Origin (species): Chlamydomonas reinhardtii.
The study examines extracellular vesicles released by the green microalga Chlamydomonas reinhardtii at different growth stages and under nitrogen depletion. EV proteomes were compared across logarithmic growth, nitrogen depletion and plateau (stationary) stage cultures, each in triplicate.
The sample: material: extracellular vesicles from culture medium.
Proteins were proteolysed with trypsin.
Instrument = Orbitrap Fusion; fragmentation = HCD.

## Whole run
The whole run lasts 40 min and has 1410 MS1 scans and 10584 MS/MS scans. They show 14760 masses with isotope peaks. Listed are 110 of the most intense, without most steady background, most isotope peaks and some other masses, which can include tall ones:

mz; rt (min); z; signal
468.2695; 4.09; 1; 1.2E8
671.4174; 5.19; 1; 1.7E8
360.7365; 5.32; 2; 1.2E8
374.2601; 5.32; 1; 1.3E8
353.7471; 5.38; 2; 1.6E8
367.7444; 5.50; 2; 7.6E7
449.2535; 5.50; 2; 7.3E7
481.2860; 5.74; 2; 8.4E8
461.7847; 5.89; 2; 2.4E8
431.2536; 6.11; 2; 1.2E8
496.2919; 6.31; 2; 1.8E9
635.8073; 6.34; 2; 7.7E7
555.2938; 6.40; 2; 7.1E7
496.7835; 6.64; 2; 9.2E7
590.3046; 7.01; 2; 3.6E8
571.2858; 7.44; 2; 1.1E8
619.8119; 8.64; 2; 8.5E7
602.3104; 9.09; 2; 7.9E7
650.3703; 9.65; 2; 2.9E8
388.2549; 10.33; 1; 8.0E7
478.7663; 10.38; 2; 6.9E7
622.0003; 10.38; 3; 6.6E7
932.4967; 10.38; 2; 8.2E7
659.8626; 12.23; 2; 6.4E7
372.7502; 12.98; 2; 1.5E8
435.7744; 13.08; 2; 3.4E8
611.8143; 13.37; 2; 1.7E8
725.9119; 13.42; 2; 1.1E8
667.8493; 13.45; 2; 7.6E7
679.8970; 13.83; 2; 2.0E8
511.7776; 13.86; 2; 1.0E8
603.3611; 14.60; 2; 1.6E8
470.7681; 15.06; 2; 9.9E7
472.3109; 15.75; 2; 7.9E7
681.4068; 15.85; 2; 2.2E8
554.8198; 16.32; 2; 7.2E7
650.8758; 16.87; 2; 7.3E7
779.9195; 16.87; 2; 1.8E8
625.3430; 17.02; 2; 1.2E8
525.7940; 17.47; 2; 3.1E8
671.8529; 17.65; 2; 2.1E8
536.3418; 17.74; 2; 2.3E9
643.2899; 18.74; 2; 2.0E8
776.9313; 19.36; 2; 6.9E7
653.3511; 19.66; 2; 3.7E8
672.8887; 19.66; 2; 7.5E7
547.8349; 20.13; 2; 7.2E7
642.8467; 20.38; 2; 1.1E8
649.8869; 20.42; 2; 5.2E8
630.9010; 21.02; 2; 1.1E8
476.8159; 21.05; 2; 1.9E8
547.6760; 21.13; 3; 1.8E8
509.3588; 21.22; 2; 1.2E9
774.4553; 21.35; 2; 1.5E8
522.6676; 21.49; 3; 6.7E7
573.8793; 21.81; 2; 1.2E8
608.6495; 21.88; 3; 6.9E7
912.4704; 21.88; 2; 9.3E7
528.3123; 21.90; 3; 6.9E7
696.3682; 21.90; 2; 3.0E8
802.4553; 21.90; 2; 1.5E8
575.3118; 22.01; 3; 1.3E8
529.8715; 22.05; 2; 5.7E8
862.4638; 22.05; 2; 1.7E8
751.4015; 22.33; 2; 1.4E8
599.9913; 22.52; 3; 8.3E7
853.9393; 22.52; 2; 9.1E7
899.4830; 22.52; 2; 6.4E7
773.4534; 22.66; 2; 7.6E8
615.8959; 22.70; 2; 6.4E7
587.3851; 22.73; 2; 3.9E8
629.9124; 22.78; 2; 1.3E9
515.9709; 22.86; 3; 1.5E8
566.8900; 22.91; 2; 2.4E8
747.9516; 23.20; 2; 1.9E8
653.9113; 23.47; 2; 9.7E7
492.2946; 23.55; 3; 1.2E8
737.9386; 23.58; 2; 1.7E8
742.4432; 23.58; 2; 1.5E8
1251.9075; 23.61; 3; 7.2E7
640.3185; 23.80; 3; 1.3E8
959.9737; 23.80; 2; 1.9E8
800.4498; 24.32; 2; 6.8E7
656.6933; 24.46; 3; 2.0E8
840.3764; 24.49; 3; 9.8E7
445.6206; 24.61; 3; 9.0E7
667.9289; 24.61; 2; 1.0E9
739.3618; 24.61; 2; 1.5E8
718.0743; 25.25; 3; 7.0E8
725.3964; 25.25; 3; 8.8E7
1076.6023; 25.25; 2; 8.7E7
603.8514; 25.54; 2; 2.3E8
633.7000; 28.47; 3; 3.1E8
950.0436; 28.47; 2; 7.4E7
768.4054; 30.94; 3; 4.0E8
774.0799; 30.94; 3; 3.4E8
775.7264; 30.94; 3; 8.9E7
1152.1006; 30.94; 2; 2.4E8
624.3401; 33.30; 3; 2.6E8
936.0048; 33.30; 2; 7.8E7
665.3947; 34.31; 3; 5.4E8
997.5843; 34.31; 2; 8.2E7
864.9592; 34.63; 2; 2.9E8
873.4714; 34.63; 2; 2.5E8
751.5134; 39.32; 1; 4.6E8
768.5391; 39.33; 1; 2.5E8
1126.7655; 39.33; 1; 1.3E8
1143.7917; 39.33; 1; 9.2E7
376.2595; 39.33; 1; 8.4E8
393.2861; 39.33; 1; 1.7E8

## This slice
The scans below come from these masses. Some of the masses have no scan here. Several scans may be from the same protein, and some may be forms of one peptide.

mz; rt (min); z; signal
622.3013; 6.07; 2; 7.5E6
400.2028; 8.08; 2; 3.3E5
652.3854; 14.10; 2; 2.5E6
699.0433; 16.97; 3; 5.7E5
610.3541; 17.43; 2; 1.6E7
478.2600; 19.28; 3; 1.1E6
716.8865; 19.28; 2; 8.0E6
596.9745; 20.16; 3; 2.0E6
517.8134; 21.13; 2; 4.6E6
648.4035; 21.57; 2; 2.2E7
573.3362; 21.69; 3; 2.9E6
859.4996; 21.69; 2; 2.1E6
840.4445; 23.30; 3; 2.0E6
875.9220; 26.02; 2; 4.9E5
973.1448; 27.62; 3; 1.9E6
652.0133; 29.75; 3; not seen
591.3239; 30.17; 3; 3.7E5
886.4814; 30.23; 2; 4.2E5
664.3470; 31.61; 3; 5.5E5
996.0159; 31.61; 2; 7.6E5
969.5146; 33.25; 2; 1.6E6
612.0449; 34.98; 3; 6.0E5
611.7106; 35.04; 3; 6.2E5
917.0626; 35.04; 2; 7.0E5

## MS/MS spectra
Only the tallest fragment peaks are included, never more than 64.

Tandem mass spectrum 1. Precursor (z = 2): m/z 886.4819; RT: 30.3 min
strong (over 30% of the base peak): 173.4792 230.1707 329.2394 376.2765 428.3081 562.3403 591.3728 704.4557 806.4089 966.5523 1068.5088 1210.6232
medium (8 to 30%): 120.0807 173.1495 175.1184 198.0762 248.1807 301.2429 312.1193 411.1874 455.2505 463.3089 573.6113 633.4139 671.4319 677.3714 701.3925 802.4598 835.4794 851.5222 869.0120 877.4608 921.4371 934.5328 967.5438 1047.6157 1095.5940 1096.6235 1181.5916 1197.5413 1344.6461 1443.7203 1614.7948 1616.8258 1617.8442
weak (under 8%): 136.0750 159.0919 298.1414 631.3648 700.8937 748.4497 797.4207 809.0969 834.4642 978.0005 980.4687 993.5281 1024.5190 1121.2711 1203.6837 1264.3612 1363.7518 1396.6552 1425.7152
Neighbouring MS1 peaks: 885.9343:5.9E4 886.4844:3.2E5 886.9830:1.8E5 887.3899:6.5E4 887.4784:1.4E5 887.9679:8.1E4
Peak labels: 376.2765 y1 +K[TMT6plex], 562.3403 y3 +GE, 677.3714 y4 +N[Deamidated], 806.4089 y5 +E, 921.4371 y6 +D, 1068.5088 y7 +F, 1181.5916 y8 +L, 1344.6461 y9 +Y, 1443.7203 y10 +V, 329.2394 b1 +[TMT6plex]-V, 428.3081 b2 +V, 591.3728 b3 +Y, 704.4557 b4 +L, 851.5222 b5 +F, 966.5523 b6 +D, 1095.5940 b7 +E, 1210.6232 b8 +N[Deamidated], 1425.7152 y10-H2O, 301.2429 a1, 120.0807 imm F, 136.0750 imm Y, 230.1707 cleaved tag
First choice: [TMT6plex]-VVYLFDEN[Deamidated]GEK[TMT6plex]
Match probability: 0.99

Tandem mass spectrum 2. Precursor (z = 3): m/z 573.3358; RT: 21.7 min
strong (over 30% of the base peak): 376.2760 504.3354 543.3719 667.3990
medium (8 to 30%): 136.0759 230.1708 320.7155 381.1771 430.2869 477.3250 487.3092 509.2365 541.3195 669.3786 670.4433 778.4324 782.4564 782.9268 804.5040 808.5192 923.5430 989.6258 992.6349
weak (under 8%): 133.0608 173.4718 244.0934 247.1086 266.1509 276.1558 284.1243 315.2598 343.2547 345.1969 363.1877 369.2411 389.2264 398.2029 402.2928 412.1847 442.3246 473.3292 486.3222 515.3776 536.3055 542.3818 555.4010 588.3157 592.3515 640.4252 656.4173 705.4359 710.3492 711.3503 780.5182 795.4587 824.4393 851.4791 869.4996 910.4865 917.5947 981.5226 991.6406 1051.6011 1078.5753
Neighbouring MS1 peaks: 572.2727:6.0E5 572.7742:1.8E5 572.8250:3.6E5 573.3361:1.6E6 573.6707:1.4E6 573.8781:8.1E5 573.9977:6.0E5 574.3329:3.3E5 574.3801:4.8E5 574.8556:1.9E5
Peak labels: 376.2760 y1 +K[TMT6plex], 504.3354 y2 +Q, 667.3990 y3 +Y, 795.4587 y4 +Q, 910.4865 y5 +D, 981.5226 y6 +A, 1078.5753 y7 +P, 588.3157 y8^2 +P, 430.2869 b2 +[TMT6plex]-SI, 543.3719 b3 +L, 640.4252 b4 +P, 808.5192 b6 +PA, 923.5430 b7 +D, 1051.6011 b8 +Q, 486.3222 y2-H2O, 487.3092 y2-NH3, 778.4324 y4-NH3, 402.2928 a2, 515.3776 a3, 780.5182 a6, 244.0934 int DQ, 266.1509 int PPA, 284.1243 int PAD, 381.1771 int PPAD, 412.1847 int PADQ, 509.2365 int PPADQ, 136.0759 imm Y, 230.1708 cleaved tag
First choice: [TMT6plex]-SILPPADQYQK[TMT6plex]
Match probability: 0.98

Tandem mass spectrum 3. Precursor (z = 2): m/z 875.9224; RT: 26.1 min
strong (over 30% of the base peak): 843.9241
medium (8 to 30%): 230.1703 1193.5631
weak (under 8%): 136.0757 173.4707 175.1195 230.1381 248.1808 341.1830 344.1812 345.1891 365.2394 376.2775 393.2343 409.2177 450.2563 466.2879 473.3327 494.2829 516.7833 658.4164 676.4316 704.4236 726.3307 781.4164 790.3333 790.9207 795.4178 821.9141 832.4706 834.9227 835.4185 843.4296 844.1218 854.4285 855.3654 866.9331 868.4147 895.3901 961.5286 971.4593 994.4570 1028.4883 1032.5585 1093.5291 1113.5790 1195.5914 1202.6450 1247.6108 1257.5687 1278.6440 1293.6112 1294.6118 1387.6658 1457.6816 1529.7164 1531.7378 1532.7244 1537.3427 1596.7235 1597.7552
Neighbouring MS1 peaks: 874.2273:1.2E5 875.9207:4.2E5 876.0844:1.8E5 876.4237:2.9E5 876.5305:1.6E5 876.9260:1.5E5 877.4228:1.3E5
Peak labels: 175.1195 y1 +R, 409.2177 y3 +YA, 790.3333 y6 +AM[Dioxidation]M[Oxidation], 1257.5687 y10, 393.2343 b1 +[TMT6plex]-Y, 494.2829 b2 +T, 704.4236 b4 +PL, 832.4706 b5 +Q, 961.5286 b6 +E, 1032.5585 b7 +A, 1195.5914 b8 +M[Dioxidation], 726.3307 y6-CH4SO, 855.3654 y7-CH4SO, 1193.5631 y10-CH4SO, 1294.6118 y11-CH4SO, 365.2394 a1, 466.2879 a2, 843.9241 precursor-CH4SO^2, 136.0757 imm Y, 230.1703 cleaved tag
First choice: [TMT6plex]-YTPLQEAM[Dioxidation]M[Oxidation]YAR
Match probability: 0.40

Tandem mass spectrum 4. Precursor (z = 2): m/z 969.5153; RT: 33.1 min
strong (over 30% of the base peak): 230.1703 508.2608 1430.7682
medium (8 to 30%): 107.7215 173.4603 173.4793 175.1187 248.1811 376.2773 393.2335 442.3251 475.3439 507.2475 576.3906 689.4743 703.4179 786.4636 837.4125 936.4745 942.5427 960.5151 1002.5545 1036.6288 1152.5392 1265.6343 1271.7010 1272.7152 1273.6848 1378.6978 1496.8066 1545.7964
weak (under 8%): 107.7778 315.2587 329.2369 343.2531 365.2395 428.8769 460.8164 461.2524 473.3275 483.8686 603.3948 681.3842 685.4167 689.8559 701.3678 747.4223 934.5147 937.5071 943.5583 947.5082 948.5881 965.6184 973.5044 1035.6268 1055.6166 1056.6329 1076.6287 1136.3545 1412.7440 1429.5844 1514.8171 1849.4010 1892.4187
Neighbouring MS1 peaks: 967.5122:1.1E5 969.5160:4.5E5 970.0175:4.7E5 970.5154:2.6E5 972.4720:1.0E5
Peak labels: 175.1187 y1 +R, 461.2524 y4 +SQA, 1002.5545 y9, 1430.7682 y13, 1545.7964 y14 +D, 393.2335 b1 +[TMT6plex]-Y, 508.2608 b2 +D, 837.4125 b5 +PTM, 936.4745 b6 +V, 1152.5392 b8 +SE, 1265.6343 b9 +I, 1378.6978 b10 +L, 1412.7440 y13-H2O, 365.2395 a1, 960.5151 precursor-H2O^2, 230.1703 cleaved tag
First choice: [TMT6plex]-YDPTMVSEILVSQAR
Match probability: 0.99

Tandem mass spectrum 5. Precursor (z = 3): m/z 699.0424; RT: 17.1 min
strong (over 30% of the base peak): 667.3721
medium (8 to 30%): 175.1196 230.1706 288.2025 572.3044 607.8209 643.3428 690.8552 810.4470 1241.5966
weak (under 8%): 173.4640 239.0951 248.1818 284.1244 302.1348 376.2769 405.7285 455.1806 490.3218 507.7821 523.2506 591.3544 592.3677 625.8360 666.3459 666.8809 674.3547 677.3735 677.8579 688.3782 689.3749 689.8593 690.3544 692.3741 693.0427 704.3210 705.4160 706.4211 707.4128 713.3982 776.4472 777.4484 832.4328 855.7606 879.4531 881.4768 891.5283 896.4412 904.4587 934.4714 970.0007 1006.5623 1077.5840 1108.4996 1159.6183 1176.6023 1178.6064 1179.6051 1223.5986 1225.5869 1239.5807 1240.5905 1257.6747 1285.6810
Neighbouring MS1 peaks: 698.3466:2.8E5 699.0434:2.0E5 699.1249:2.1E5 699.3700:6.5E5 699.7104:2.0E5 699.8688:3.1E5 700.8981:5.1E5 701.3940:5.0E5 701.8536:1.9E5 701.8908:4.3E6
Peak labels: 175.1196 y1 +R, 288.2025 y2 +L, 713.3982 y7, 810.4470 y8 +P, 405.7285 y8^2, 881.4768 y9 +A, 689.8593 y14^2, 507.7821 b7^2, 572.3044 b8^2 +E, 607.8209 b9^2 +A, 1285.6810 b10 +A, 643.3428 b10^2, 904.4587 b16^2, 1257.6747 a10, 693.0427 precursor-H2O^3, 523.2506 int PPAAAD, 230.1706 cleaved tag
First choice: [TMT6plex]-RYPAPAEEAAPPAAADLR
Match probability: 0.90

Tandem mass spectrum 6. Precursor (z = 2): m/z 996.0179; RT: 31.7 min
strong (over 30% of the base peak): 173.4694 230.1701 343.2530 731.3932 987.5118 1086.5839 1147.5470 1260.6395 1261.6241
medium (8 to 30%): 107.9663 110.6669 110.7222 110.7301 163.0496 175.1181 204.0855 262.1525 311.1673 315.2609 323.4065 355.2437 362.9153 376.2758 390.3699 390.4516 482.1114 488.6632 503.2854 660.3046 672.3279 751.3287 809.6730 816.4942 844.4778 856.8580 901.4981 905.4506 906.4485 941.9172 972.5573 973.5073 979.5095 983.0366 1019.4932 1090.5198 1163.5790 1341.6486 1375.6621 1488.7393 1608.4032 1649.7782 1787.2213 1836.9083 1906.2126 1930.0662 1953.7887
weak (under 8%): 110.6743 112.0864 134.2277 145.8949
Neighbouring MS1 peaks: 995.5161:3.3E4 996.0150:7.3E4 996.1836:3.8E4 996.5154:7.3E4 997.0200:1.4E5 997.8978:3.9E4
Peak labels: 175.1181 y1 +R, 262.1525 y2 +S, 905.4506 y8, 1019.4932 y9 +N, 1090.5198 y10 +A, 1147.5470 y11 +G, 1260.6395 y12 +L, 1375.6621 y13 +D, 1488.7393 y14 +L, 343.2530 b1 +[TMT6plex]-L, 503.2854 b2 +C[Carbamidomethyl], 731.3932 b4 +LD, 844.4778 b5 +L, 901.4981 b6 +G, 972.5573 b7 +A, 1086.5839 b8 +N, 315.2609 a1, 987.5118 precursor-NH3^2, 112.0864 imm R-NH3, 230.1701 cleaved tag, 906.4485 y8 M+1
First choice: [TMT6plex]-LC[Carbamidomethyl]LDLGANPNVFGESR
Match probability: 0.99

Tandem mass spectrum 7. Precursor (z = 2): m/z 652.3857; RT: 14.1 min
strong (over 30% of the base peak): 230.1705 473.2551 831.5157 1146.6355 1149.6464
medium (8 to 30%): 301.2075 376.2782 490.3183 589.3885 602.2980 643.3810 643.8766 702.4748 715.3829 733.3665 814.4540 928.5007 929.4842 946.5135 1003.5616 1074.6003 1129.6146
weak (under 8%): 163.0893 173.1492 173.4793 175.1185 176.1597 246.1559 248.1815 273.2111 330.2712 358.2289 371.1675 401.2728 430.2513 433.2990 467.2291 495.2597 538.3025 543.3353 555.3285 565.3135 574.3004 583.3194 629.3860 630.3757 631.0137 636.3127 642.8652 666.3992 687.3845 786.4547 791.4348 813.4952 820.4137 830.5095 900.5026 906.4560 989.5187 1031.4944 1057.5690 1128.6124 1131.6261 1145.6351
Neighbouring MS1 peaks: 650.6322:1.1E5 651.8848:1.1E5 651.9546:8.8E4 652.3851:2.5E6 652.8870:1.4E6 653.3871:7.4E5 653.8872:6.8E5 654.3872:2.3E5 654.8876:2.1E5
Peak labels: 376.2782 y1 +K[TMT6plex], 490.3183 y2 +N, 589.3885 y3 +V, 702.4748 y4 +I, 831.5157 y5 +E, 1003.5616 y7 +GD, 301.2075 b1 +[TMT6plex]-A, 358.2289 b2 +G, 473.2551 b3 +D, 602.2980 b4 +E, 715.3829 b5 +I, 814.4540 b6 +V, 928.5007 b7 +N, 813.4952 y5-H2O, 273.2111 a1, 574.3004 a4, 687.3845 a5, 786.4547 a6, 900.5026 a7, 643.3810 precursor-H2O^2, 643.8766 precursor-NH3^2, 230.1705 cleaved tag
First choice: [TMT6plex]-AGDEIVNK[TMT6plex]
Match probability: 0.99

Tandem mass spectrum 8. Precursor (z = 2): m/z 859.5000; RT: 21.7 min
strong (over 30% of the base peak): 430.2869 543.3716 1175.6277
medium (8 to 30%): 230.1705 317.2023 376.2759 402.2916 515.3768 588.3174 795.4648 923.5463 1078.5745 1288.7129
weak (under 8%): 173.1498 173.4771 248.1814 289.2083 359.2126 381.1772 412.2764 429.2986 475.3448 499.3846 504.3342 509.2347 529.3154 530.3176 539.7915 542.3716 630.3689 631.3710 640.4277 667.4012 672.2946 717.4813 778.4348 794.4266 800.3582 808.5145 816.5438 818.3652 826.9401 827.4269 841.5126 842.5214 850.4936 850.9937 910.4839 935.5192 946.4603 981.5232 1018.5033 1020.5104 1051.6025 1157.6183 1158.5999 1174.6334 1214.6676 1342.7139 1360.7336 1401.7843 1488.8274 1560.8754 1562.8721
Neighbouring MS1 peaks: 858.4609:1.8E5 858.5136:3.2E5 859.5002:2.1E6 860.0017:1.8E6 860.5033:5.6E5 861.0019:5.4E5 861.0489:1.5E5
The same neutral mass as scan 2, at another charge and at about the same time. The peaks in common include scan 2's y1, y2, y3, y4, y5, y6, y7 and y8^2.
Peak labels: 376.2759 y1 +K[TMT6plex], 504.3342 y2 +Q, 667.4012 y3 +Y, 795.4648 y4 +Q, 910.4839 y5 +D, 981.5232 y6 +A, 1078.5745 y7 +P, 539.7915 y7^2, 1175.6277 y8 +P, 588.3174 y8^2, 1288.7129 y9 +L, 1401.7843 y10 +I, 317.2023 b1 +[TMT6plex]-S, 430.2869 b2 +I, 543.3716 b3 +L, 640.4277 b4 +P, 808.5145 b6 +PA, 923.5463 b7 +D, 1051.6025 b8 +Q, 1214.6676 b9 +Y, 1342.7139 b10 +Q, 778.4348 y4-NH3, 1157.6183 y8-H2O, 1158.5999 y8-NH3, 412.2764 b2-H2O, 289.2083 a1, 402.2916 a2, 515.3768 a3, 850.4936 precursor-H2O^2, 850.9937 precursor-NH3^2, 381.1772 int PPAD, 509.2347 int PPADQ, 230.1705 cleaved tag
First choice: [TMT6plex]-SILPPADQYQK[TMT6plex]
Match probability: 0.99

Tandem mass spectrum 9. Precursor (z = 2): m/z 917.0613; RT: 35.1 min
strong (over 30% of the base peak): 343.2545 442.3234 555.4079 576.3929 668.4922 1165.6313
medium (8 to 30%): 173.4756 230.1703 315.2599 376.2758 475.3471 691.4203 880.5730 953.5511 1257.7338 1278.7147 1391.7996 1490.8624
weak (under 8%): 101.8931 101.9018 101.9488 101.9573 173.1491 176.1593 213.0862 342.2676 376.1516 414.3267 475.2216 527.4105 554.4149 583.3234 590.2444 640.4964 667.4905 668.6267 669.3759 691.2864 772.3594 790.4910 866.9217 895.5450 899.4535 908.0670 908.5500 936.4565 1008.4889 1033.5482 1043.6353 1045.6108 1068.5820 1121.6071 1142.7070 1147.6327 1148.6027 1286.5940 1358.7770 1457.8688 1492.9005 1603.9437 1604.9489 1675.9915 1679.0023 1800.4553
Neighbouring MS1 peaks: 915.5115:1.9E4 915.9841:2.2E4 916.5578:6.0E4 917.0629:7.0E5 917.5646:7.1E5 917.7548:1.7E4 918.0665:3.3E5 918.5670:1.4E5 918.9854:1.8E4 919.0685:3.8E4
Peak labels: 376.2758 y1 +K[TMT6plex], 475.3471 y2 +V, 576.3929 y3 +T, 691.4203 y4 +D, 790.4910 y5 +V, 953.5511 y6 +Y, 1068.5820 y7 +D, 1165.6313 y8 +P, 583.3234 y8^2, 1278.7147 y9 +L, 1391.7996 y10 +L, 1490.8624 y11 +V, 343.2545 b1 +[TMT6plex]-L, 442.3234 b2 +V, 555.4079 b3 +L, 668.4922 b4 +L, 880.5730 b6 +PD, 1043.6353 b7 +Y, 1142.7070 b8 +V, 1257.7338 b9 +D, 1358.7770 b10 +T, 1147.6327 y8-H2O, 1148.6027 y8-NH3, 315.2599 a1, 414.3267 a2, 527.4105 a3, 640.4964 a4, 908.5500 precursor-NH3^2, 213.0862 int PD, 376.1516 int PDY, 475.2216 int PDYV, 590.2444 int PDYVD, 230.1703 cleaved tag
First choice: [TMT6plex]-LVLLPDYVDTVK[TMT6plex]
Match probability: 0.99

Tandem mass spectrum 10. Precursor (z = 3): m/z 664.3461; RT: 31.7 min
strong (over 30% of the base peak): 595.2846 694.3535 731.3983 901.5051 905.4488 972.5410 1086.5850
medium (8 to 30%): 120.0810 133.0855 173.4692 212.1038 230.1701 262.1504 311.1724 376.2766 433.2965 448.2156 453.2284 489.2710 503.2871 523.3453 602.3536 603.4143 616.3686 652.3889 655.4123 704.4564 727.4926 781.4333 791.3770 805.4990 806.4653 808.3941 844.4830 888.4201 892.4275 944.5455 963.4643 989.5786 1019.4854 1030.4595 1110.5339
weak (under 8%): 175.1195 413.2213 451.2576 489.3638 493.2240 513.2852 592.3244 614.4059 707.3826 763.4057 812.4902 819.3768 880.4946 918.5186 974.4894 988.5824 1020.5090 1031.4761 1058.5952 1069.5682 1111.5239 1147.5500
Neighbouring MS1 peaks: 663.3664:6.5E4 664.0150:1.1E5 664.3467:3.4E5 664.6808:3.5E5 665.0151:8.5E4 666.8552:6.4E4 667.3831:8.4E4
Same neutral mass as scan 6, at another charge and at about the same time. Shared peaks include that scan's b6, b7, b8, y1, y2, y8, y9 and y11.
Peak labels: 175.1195 y1 +R, 262.1504 y2 +S, 448.2156 y4 +GE, 595.2846 y5 +F, 694.3535 y6 +V, 808.3941 y7 +N, 905.4488 y8 +P, 453.2284 y8^2, 1019.4854 y9 +N, 1147.5500 y11 +GA, 503.2871 b2 +[TMT6plex]-LC[Carbamidomethyl], 616.3686 b3 +L, 731.3983 b4 +D, 844.4830 b5 +L, 901.5051 b6 +G, 972.5410 b7 +A, 1086.5850 b8 +N, 791.3770 y7-NH3, 888.4201 y8-NH3, 944.5455 a7, 1058.5952 a8, 212.1038 int NP, 311.1724 int PNV, 120.0810 imm F, 230.1701 cleaved tag
First choice: [TMT6plex]-LC[Carbamidomethyl]LDLGANPNVFGESR
Match probability: 0.99

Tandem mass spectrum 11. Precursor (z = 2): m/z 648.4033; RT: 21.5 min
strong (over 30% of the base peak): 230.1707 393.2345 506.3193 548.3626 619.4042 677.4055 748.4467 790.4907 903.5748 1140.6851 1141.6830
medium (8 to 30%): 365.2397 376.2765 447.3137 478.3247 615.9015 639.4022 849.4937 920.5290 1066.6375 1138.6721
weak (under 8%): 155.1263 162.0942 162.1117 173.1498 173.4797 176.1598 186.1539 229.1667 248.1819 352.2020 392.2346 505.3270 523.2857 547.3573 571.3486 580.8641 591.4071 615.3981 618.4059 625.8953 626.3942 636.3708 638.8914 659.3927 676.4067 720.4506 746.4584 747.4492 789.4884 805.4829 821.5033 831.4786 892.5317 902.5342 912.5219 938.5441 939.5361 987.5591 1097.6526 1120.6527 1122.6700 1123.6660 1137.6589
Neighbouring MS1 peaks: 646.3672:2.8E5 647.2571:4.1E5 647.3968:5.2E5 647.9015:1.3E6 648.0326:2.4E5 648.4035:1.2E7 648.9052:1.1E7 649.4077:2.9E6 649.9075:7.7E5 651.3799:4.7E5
Peak labels: 376.2765 y1 +K[TMT6plex], 447.3137 y2 +A, 548.3626 y3 +T, 677.4055 y4 +E, 790.4907 y5 +I, 903.5748 y6 +L, 393.2345 b1 +[TMT6plex]-Y, 506.3193 b2 +L, 619.4042 b3 +I, 748.4467 b4 +E, 849.4937 b5 +T, 920.5290 b6 +A, 659.3927 y4-H2O, 831.4786 b5-H2O, 365.2397 a1, 478.3247 a2, 591.4071 a3, 720.4506 a4, 821.5033 a5, 892.5317 a6, 639.4022 precursor-H2O^2, 230.1707 cleaved tag
First choice: [TMT6plex]-YLIETAK[TMT6plex]
Match probability: 0.99

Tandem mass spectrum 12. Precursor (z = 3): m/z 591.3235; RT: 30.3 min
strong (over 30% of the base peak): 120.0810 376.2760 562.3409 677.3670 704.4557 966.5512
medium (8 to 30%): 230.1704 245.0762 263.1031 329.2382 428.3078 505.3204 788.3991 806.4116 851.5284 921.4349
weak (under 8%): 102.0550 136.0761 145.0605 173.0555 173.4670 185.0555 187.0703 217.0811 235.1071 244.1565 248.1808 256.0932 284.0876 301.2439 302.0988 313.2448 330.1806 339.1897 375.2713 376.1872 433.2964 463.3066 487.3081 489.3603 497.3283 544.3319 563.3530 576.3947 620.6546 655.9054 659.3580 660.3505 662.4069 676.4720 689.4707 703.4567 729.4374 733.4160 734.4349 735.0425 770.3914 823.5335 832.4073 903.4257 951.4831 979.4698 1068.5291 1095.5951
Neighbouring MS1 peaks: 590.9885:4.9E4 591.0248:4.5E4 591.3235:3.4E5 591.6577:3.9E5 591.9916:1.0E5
Same neutral mass as scan 1, at another charge and at about the same time. The peaks in common include scan 1's b5, b6, b7, y1, y3, y4, y5 and y6.
Peak labels: 376.2760 y1 +K[TMT6plex], 505.3204 y2 +E, 562.3409 y3 +G, 677.3670 y4 +N[Deamidated], 339.1897 y4^2, 806.4116 y5 +E, 921.4349 y6 +D, 329.2382 b1 +[TMT6plex]-V, 428.3078 b2 +V, 704.4557 b4 +YL, 851.5284 b5 +F, 966.5512 b6 +D, 1095.5951 b7 +E, 487.3081 y2-H2O, 244.1565 y2-H2O^2, 544.3319 y3-H2O, 659.3580 y4-H2O, 330.1806 y4-H2O^2, 788.3991 y5-H2O, 903.4257 y6-H2O, 301.2439 a1, 823.5335 a5, 145.0605 int N[Deamidated]G-CO, 173.0555 int N[Deamidated]G, 187.0703 int GE, 217.0811 int DE-CO, 235.1071 int FD-CO, 245.0762 int DE, 263.1031 int FD, 284.0876 int EN[Deamidated]G-H2O, 302.0988 int EN[Deamidated]G, 376.1872 int LFD, 102.0550 imm E, 120.0810 imm F, 136.0761 imm Y, 230.1704 cleaved tag
First choice: [TMT6plex]-VVYLFDEN[Deamidated]GEK[TMT6plex]
Match probability: 0.99

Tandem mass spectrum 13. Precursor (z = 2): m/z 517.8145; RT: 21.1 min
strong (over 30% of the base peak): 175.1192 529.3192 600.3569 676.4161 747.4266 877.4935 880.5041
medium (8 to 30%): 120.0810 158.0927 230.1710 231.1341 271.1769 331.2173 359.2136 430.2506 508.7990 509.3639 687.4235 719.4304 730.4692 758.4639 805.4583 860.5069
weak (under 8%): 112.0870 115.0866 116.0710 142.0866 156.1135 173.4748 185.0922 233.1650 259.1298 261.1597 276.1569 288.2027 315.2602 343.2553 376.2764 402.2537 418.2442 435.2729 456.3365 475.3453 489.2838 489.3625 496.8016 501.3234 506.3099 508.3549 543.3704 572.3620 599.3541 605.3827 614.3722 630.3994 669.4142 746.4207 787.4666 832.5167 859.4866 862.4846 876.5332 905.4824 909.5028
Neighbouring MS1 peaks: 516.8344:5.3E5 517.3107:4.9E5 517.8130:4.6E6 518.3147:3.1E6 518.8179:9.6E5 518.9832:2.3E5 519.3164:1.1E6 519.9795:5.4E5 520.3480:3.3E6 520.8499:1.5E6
Peak labels: 175.1192 y1 +R, 288.2027 y2 +L, 435.2729 y3 +F, 506.3099 y4 +A, 605.3827 y5 +V, 676.4161 y6 +A, 359.2136 b1 +[TMT6plex]-E, 430.2506 b2 +A, 529.3192 b3 +V, 600.3569 b4 +A, 747.4266 b5 +F, 860.5069 b6 +L, 158.0927 y1-NH3, 271.1769 y2-NH3, 418.2442 y3-NH3, 489.2838 y4-NH3, 331.2173 a1, 402.2537 a2, 501.3234 a3, 572.3620 a4, 719.4304 a5, 832.5167 a6, 233.1650 int FL-CO, 261.1597 int FL, 112.0870 imm R-NH3, 120.0810 imm F, 230.1710 cleaved tag
First choice: [TMT6plex]-EAVAFLR
Match probability: 0.99

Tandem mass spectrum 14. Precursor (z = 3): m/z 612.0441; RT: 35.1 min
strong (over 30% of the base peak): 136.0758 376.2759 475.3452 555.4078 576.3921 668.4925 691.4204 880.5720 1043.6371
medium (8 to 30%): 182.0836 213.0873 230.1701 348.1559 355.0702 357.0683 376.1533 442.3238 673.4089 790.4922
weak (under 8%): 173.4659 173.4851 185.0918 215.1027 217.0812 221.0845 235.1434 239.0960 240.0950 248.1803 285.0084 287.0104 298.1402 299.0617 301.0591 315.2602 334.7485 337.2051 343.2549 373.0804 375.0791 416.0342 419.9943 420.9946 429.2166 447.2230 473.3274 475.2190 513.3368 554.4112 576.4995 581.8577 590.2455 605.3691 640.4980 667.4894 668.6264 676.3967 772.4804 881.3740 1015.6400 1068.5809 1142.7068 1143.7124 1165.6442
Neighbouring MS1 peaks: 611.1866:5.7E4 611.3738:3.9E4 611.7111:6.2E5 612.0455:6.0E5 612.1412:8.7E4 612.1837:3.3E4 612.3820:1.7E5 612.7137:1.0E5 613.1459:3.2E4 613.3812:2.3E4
Peak labels: 376.2759 y1 +K[TMT6plex], 475.3452 y2 +V, 576.3921 y3 +T, 691.4204 y4 +D, 790.4922 y5 +V, 1068.5809 y7 +DY, 343.2549 b1 +[TMT6plex]-L, 442.3238 b2 +V, 555.4078 b3 +L, 668.4925 b4 +L, 880.5720 b6 +PD, 1043.6371 b7 +Y, 1142.7068 b8 +V, 673.4089 y4-H2O, 337.2051 y4-H2O^2, 772.4804 y5-H2O, 315.2602 a1, 640.4980 a4, 1015.6400 a7, 185.0918 int PD-CO, 213.0873 int PD, 215.1027 int VD, 217.0812 int DT, 376.1533 int PDY, 475.2190 int PDYV, 590.2455 int PDYVD, 136.0758 imm Y, 230.1701 cleaved tag, 1143.7124 b8 M+1
First choice: [TMT6plex]-LVLLPDYVDTVK[TMT6plex] as its M+1 isotope
Match probability: 0.99

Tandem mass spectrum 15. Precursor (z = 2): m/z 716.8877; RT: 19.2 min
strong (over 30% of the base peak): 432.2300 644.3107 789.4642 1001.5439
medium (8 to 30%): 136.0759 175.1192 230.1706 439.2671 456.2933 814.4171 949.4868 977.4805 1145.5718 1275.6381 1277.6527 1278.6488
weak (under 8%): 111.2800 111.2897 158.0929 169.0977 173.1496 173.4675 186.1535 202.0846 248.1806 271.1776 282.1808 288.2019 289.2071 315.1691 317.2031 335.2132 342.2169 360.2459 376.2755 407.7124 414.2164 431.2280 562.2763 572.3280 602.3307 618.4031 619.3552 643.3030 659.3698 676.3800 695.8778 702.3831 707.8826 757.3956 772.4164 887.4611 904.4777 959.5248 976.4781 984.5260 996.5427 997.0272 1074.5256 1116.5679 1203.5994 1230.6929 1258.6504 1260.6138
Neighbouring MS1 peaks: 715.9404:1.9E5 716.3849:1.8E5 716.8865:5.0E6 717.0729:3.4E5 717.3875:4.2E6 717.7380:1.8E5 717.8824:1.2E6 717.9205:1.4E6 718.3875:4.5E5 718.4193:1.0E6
Peak labels: 175.1192 y1 +R, 288.2019 y2 +I, 456.2933 y4 +PA, 619.3552 y5 +Y, 676.3800 y6 +G, 789.4642 y7 +I, 1001.5439 y9 +PD, 1116.5679 y10 +D, 317.2031 b1 +[TMT6plex]-S, 432.2300 b2 +D, 644.3107 b4 +PD, 757.3956 b5 +I, 814.4171 b6 +G, 977.4805 b7 +Y, 1074.5256 b8 +P, 1145.5718 b9 +A, 1258.6504 b10 +I, 158.0929 y1-NH3, 271.1776 y2-NH3, 342.2169 y3-NH3, 439.2671 y4-NH3, 602.3307 y5-NH3, 887.4611 y8-NH3, 984.5260 y9-NH3, 414.2164 b2-H2O, 289.2071 a1, 949.4868 a7, 707.8826 precursor-H2O^2, 169.0977 int PA, 282.1808 int PAI, 431.2280 int IGYP, 136.0759 imm Y, 230.1706 cleaved tag
First choice: [TMT6plex]-SDPDIGYPAIR
Match probability: 0.99

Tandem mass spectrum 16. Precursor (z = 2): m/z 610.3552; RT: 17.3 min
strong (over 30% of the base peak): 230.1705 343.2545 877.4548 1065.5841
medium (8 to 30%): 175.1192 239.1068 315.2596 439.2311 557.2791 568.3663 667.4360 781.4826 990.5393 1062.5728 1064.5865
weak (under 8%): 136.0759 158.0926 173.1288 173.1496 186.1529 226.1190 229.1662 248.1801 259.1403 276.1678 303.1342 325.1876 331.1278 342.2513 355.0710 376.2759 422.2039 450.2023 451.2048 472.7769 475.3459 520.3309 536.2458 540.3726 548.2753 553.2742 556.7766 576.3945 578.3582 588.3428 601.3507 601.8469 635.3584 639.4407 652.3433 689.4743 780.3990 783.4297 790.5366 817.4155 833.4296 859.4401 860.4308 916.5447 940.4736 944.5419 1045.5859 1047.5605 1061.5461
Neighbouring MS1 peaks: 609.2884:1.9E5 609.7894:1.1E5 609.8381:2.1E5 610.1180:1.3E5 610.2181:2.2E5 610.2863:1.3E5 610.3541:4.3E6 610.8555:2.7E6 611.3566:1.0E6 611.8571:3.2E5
Peak labels: 175.1192 y1 +R, 276.1678 y2 +T, 439.2311 y3 +Y, 553.2742 y4 +N, 652.3433 y5 +V, 780.3990 y6 +Q, 877.4548 y7 +P, 343.2545 b1 +[TMT6plex]-L, 568.3663 b3 +PQ, 667.4360 b4 +V, 781.4826 b5 +N, 944.5419 b6 +Y, 1045.5859 b7 +T, 158.0926 y1-NH3, 259.1403 y2-NH3, 422.2039 y3-NH3, 536.2458 y4-NH3, 859.4401 y7-H2O, 860.4308 y7-NH3, 315.2596 a1, 540.3726 a3, 639.4407 a4, 916.5447 a6, 601.3507 precursor-H2O^2, 601.8469 precursor-NH3^2, 226.1190 int PQ, 325.1876 int PQV, 136.0759 imm Y, 230.1705 cleaved tag
First choice: [TMT6plex]-LPQVNYTR
Match probability: 0.99

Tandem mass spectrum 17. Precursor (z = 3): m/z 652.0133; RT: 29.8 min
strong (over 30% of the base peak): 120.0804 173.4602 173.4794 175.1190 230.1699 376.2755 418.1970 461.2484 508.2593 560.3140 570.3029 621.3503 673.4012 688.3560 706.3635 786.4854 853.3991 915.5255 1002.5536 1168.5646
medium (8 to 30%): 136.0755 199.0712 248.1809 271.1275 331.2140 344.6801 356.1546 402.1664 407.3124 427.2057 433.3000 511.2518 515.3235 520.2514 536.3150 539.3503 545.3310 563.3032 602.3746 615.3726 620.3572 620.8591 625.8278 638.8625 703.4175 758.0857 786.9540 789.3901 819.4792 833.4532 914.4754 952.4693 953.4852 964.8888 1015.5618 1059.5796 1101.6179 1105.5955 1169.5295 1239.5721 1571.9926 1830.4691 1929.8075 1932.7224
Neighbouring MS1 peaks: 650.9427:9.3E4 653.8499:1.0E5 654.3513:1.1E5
Compared with scan 4, this peptide measures about 16.00 Da heavier. Shared peaks include scan 4's b2, y1, y4 and y9. Shifted by that mass: that scan's b5 to 853.3991, b6 to 952.4693.
Peak labels: 175.1190 y1 +R, 461.2484 y4 +SQA, 560.3140 y5 +V, 673.4012 y6 +L, 786.4854 y7 +I, 915.5255 y8 +E, 1002.5536 y9 +S, 1101.6179 y10 +V, 508.2593 b2 +[TMT6plex]-YD, 706.3635 b4 +PT, 853.3991 b5 +M[Oxidation], 952.4693 b6 +V, 688.3560 b4-H2O, 136.0755 imm Y, 230.1699 cleaved tag
First choice: [TMT6plex]-YDPTM[Oxidation]VSEILVSQAR
Match probability: 0.99

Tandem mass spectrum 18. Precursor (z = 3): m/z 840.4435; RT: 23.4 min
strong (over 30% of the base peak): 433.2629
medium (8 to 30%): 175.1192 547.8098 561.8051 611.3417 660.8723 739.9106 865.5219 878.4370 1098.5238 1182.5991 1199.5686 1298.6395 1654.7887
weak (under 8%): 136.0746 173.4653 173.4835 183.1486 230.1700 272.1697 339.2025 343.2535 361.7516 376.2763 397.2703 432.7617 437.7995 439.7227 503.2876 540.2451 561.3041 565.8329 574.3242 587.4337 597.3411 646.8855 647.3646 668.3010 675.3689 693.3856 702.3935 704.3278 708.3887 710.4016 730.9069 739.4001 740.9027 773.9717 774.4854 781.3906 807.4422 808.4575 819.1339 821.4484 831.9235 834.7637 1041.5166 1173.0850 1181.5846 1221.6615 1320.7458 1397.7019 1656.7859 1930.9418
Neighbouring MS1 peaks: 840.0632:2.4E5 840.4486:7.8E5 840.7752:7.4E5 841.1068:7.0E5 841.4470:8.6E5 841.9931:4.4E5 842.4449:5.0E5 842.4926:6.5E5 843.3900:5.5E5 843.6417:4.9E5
Peak labels: 175.1192 y1 +R, 540.2451 y4 +SYD, 668.3010 y5 +Q, 781.3906 y6 +I, 878.4370 y7 +P, 439.7227 y7^2, 1041.5166 y8 +Y, 1098.5238 y9 +G, 1199.5686 y10 +T, 1298.6395 y11 +V, 1397.7019 y12 +V, 1654.7887 y14 +PC[Carbamidomethyl], 587.4337 b1 +[TMT6plex]-K[TMT6plex], 865.5219 b3 +YD, 433.2629 b3^2, 561.8051 b5^2 +PC[Carbamidomethyl], 1221.6615 b6 +V, 611.3417 b6^2, 1320.7458 b7 +V, 660.8723 b7^2, 739.9106 b9^2 +TG, 821.4484 b10^2 +Y, 1173.0850 b16^2, 702.3935 b8-H2O^2, 730.9069 b9-H2O^2, 834.7637 precursor-NH3^3, 339.2025 int PIQ, 704.3278 int PIQSYD, 136.0746 imm Y, 230.1700 cleaved tag
First choice: [TMT6plex]-K[TMT6plex]YDPC[Carbamidomethyl]VVTGYPIQSYDR
Match probability: 0.99

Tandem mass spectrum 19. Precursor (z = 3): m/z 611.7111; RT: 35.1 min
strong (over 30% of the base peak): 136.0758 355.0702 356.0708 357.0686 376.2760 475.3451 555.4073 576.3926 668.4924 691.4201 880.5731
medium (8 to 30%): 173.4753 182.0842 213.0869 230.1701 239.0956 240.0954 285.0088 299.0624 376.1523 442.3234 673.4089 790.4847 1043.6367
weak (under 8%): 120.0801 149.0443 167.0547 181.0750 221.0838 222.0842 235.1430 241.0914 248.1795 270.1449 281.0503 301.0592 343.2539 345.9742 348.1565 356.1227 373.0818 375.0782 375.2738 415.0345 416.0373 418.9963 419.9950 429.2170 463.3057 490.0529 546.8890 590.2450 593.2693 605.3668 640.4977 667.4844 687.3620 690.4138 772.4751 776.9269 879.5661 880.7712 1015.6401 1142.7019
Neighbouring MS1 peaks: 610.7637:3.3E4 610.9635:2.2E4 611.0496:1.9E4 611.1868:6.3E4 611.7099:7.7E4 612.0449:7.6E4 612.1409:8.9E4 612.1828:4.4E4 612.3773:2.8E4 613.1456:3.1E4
The same neutral mass as scan 9, at another charge and at about the same time. Shared peaks include scan 9's b6, b7, b8, y1, y2, y3, y4 and y5.
Peak labels: 376.2760 y1 +K[TMT6plex], 475.3451 y2 +V, 576.3926 y3 +T, 691.4201 y4 +D, 790.4847 y5 +V, 343.2539 b1 +[TMT6plex]-L, 442.3234 b2 +V, 555.4073 b3 +L, 668.4924 b4 +L, 880.5731 b6 +PD, 1043.6367 b7 +Y, 1142.7019 b8 +V, 673.4089 y4-H2O, 772.4751 y5-H2O, 640.4977 a4, 1015.6401 a7, 213.0869 int PD, 376.1523 int PDY, 590.2450 int PDYVD, 136.0758 imm Y, 230.1701 cleaved tag
First choice: [TMT6plex]-LVLLPDYVDTVK[TMT6plex]
Match probability: 0.99

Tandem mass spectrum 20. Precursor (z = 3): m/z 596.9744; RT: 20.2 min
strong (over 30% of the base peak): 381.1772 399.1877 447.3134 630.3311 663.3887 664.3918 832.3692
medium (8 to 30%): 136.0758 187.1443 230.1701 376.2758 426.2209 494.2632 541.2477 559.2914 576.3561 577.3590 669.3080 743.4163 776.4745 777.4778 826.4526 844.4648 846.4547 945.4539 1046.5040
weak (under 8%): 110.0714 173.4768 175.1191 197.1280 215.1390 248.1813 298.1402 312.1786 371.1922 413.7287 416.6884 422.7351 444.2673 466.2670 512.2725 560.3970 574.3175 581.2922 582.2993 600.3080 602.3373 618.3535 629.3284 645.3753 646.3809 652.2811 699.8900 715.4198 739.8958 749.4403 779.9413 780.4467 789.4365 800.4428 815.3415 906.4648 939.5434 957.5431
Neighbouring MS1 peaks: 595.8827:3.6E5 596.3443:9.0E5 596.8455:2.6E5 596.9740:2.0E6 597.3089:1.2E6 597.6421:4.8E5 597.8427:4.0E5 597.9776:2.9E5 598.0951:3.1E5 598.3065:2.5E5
Peak labels: 175.1191 y1 +R, 312.1786 y2 +H, 426.2209 y3 +N, 541.2477 y4 +D, 669.3080 y5 +Q, 832.3692 y6 +Y, 416.6884 y6^2, 945.4539 y7 +L, 1046.5040 y8 +T, 444.2673 b2 +[TMT6plex]-VD, 559.2914 b3 +D, 630.3311 b4 +A, 743.4163 b5 +I, 844.4648 b6 +T, 957.5431 b7 +L, 652.2811 y5-NH3, 815.3415 y6-NH3, 826.4526 b6-H2O, 939.5434 b7-H2O, 602.3373 a4, 715.4198 a5, 110.0714 imm H, 136.0758 imm Y, 230.1701 cleaved tag
First choice: [TMT6plex]-VDDAITLYQDNHR
Match probability: 0.99

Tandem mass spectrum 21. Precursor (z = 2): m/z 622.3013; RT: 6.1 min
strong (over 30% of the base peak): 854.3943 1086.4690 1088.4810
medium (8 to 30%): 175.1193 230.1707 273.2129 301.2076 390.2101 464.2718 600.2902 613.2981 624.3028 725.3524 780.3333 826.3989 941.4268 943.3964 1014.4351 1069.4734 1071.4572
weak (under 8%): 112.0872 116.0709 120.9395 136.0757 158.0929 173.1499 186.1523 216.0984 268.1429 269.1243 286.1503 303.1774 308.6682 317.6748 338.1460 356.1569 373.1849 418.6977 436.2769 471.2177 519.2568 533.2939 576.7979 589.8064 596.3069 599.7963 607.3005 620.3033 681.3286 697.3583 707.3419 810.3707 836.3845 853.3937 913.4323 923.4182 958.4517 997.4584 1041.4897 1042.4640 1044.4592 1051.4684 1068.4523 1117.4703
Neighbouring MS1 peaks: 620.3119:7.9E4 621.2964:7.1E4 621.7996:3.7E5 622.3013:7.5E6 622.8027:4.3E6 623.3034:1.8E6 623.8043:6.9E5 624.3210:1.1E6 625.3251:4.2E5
Peak labels: 175.1193 y1 +R, 303.1774 y2 +Q, 390.2101 y3 +S, 519.2568 y4 +E, 620.3033 y5 +T, 780.3333 y6 +C[Carbamidomethyl], 943.3964 y7 +Y, 301.2076 b1 +[TMT6plex]-A, 464.2718 b2 +Y, 624.3028 b3 +C[Carbamidomethyl], 725.3524 b4 +T, 854.3943 b5 +E, 941.4268 b6 +S, 158.0929 y1-NH3, 286.1503 y2-NH3, 373.1849 y3-NH3, 707.3419 b4-H2O, 836.3845 b5-H2O, 923.4182 b6-H2O, 1051.4684 b7-H2O, 273.2129 a1, 436.2769 a2, 596.3069 a3, 697.3583 a4, 826.3989 a5, 913.4323 a6, 613.2981 precursor-H2O^2, 216.0984 int SQ, 112.0872 imm R-NH3, 136.0757 imm Y, 230.1707 cleaved tag
First choice: [TMT6plex]-AYC[Carbamidomethyl]TESQR
Match probability: 0.99

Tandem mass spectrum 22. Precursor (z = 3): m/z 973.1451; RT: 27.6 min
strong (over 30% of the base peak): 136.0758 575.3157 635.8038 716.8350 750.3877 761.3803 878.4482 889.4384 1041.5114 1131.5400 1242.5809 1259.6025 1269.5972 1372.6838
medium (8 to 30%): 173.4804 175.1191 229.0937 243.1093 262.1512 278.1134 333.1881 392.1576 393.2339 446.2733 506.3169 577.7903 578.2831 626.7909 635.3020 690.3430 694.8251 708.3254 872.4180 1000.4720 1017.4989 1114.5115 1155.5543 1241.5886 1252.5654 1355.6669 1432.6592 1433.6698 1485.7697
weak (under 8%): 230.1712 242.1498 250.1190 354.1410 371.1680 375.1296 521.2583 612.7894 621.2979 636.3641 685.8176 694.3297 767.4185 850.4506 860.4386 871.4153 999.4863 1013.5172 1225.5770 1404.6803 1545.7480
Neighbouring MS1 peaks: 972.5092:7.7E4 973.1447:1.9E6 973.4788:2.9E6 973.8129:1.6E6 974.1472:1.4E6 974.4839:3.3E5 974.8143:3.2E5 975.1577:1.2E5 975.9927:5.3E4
Peak labels: 175.1191 y1 +R, 262.1512 y2 +S, 333.1881 y3 +A, 446.2733 y4 +L, 575.3157 y5 +E, 690.3430 y6 +D, 761.3803 y7 +A, 889.4384 y8 +Q, 1017.4989 y9 +Q, 1131.5400 y10 +N, 1259.6025 y11 +Q, 1372.6838 y12 +L, 1485.7697 y13 +L, 393.2339 b1 +[TMT6plex]-Y, 506.3169 b2 +I, 750.3877 b4 +ED, 878.4482 b5 +Q, 1041.5114 b6 +Y, 1155.5543 b7 +N, 1269.5972 b8 +N, 1432.6592 b9 +Y, 1545.7480 b10 +L, 872.4180 y8-NH3, 999.4863 y9-H2O, 1000.4720 y9-NH3, 1114.5115 y10-NH3, 1241.5886 y11-H2O, 1242.5809 y11-NH3, 621.2979 y11-H2O^2, 1355.6669 y12-NH3, 860.4386 b5-H2O, 1252.5654 b8-NH3, 850.4506 a5, 1013.5172 a6, 229.0937 int NN, 242.1498 int LQ, 243.1093 int QN, 250.1190 int YN-CO, 278.1134 int YN, 371.1680 int QNQ, 392.1576 int YNN, 136.0758 imm Y, 230.1712 cleaved tag, 1433.6698 b9 M+1
First choice: [TMT6plex]-YIEDQYNNYLLQNQQADELASR
Match probability: 0.99

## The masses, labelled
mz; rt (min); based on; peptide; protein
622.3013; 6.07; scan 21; [TMT6plex]-AYC[Carbamidomethyl]TESQR; IFT172
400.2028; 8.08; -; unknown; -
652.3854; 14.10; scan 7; [TMT6plex]-AGDEIVNK[TMT6plex]; Uncharacterized protein (A0A2K3CP38)
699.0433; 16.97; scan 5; [TMT6plex]-RYPAPAEEAAPPAAADLR; Flagellar associated protein (A0A2K3CXH6)
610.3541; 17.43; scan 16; [TMT6plex]-LPQVNYTR; Flagellar associated protein (A0A2K3CXH6)
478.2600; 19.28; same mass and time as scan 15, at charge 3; [TMT6plex]-SDPDIGYPAIR; Flagellar associated protein (A0A2K3CXH6)
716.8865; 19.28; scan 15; [TMT6plex]-SDPDIGYPAIR; Flagellar associated protein (A0A2K3CXH6)
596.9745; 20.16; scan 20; [TMT6plex]-VDDAITLYQDNHR; IFT172
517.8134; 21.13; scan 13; [TMT6plex]-EAVAFLR; Uncharacterized protein (A0A2K3CP38)
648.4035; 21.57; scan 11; [TMT6plex]-YLIETAK[TMT6plex]; Flagellar associated protein (A0A2K3CXH6)
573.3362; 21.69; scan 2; [TMT6plex]-SILPPADQYQK[TMT6plex]; IFT172
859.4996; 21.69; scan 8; [TMT6plex]-SILPPADQYQK[TMT6plex]; IFT172
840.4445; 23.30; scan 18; [TMT6plex]-K[TMT6plex]YDPC[Carbamidomethyl]VVTGYPIQSYDR; IFT172
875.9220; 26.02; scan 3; [TMT6plex]-YTPLQEAM[Dioxidation]M[Oxidation]YAR (only a guess); Flagellar associated protein (A0A2K3CXH6), if the peptide is right
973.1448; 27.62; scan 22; [TMT6plex]-YIEDQYNNYLLQNQQADELASR; IFT172
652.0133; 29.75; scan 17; [TMT6plex]-YDPTM[Oxidation]VSEILVSQAR; IFT172
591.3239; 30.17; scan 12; [TMT6plex]-VVYLFDEN[Deamidated]GEK[TMT6plex]; IFT172
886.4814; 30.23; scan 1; [TMT6plex]-VVYLFDEN[Deamidated]GEK[TMT6plex]; IFT172
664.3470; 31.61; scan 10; [TMT6plex]-LC[Carbamidomethyl]LDLGANPNVFGESR; Flagellar associated protein (A0A2K3CXH6)
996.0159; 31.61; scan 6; [TMT6plex]-LC[Carbamidomethyl]LDLGANPNVFGESR; Flagellar associated protein (A0A2K3CXH6)
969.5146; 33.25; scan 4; [TMT6plex]-YDPTMVSEILVSQAR; IFT172
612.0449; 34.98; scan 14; [TMT6plex]-LVLLPDYVDTVK[TMT6plex] as its M+1 isotope; Uncharacterized protein (A0A2K3CP38)
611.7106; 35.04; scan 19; [TMT6plex]-LVLLPDYVDTVK[TMT6plex]; Uncharacterized protein (A0A2K3CP38)
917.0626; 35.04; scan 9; [TMT6plex]-LVLLPDYVDTVK[TMT6plex]; Uncharacterized protein (A0A2K3CP38)

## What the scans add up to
- Scans 1, 2, 4, 8, 12, 17, 18, 20, 21 and 22: 7 peptides of Intraflagellar transport protein 172 (IFT172, Q5DM57). These scans cover residues 8-18, 39-49, 712-724, 1200-1214, 1400-1421, 1649-1656 and 1701-1717 of its 1755 residues.
- Scans 5, 6, 10, 11, 15 and 16: 5 peptides of Flagellar associated protein (CHLRE_14g614850v5, A0A2K3CXH6). These scans cover residues 541-547, 1281-1298, 1434-1441, 1526-1541 and 1800-1810 of its 2057 residues. Scan 3 may belong here too.
- Scans 7, 9, 13, 14 and 19: 3 peptides of Uncharacterized protein (CHLRE_17g703750v5, A0A2K3CP38). These scans cover residues 16-23, 226-232 and 991-1002 of its 2847 residues.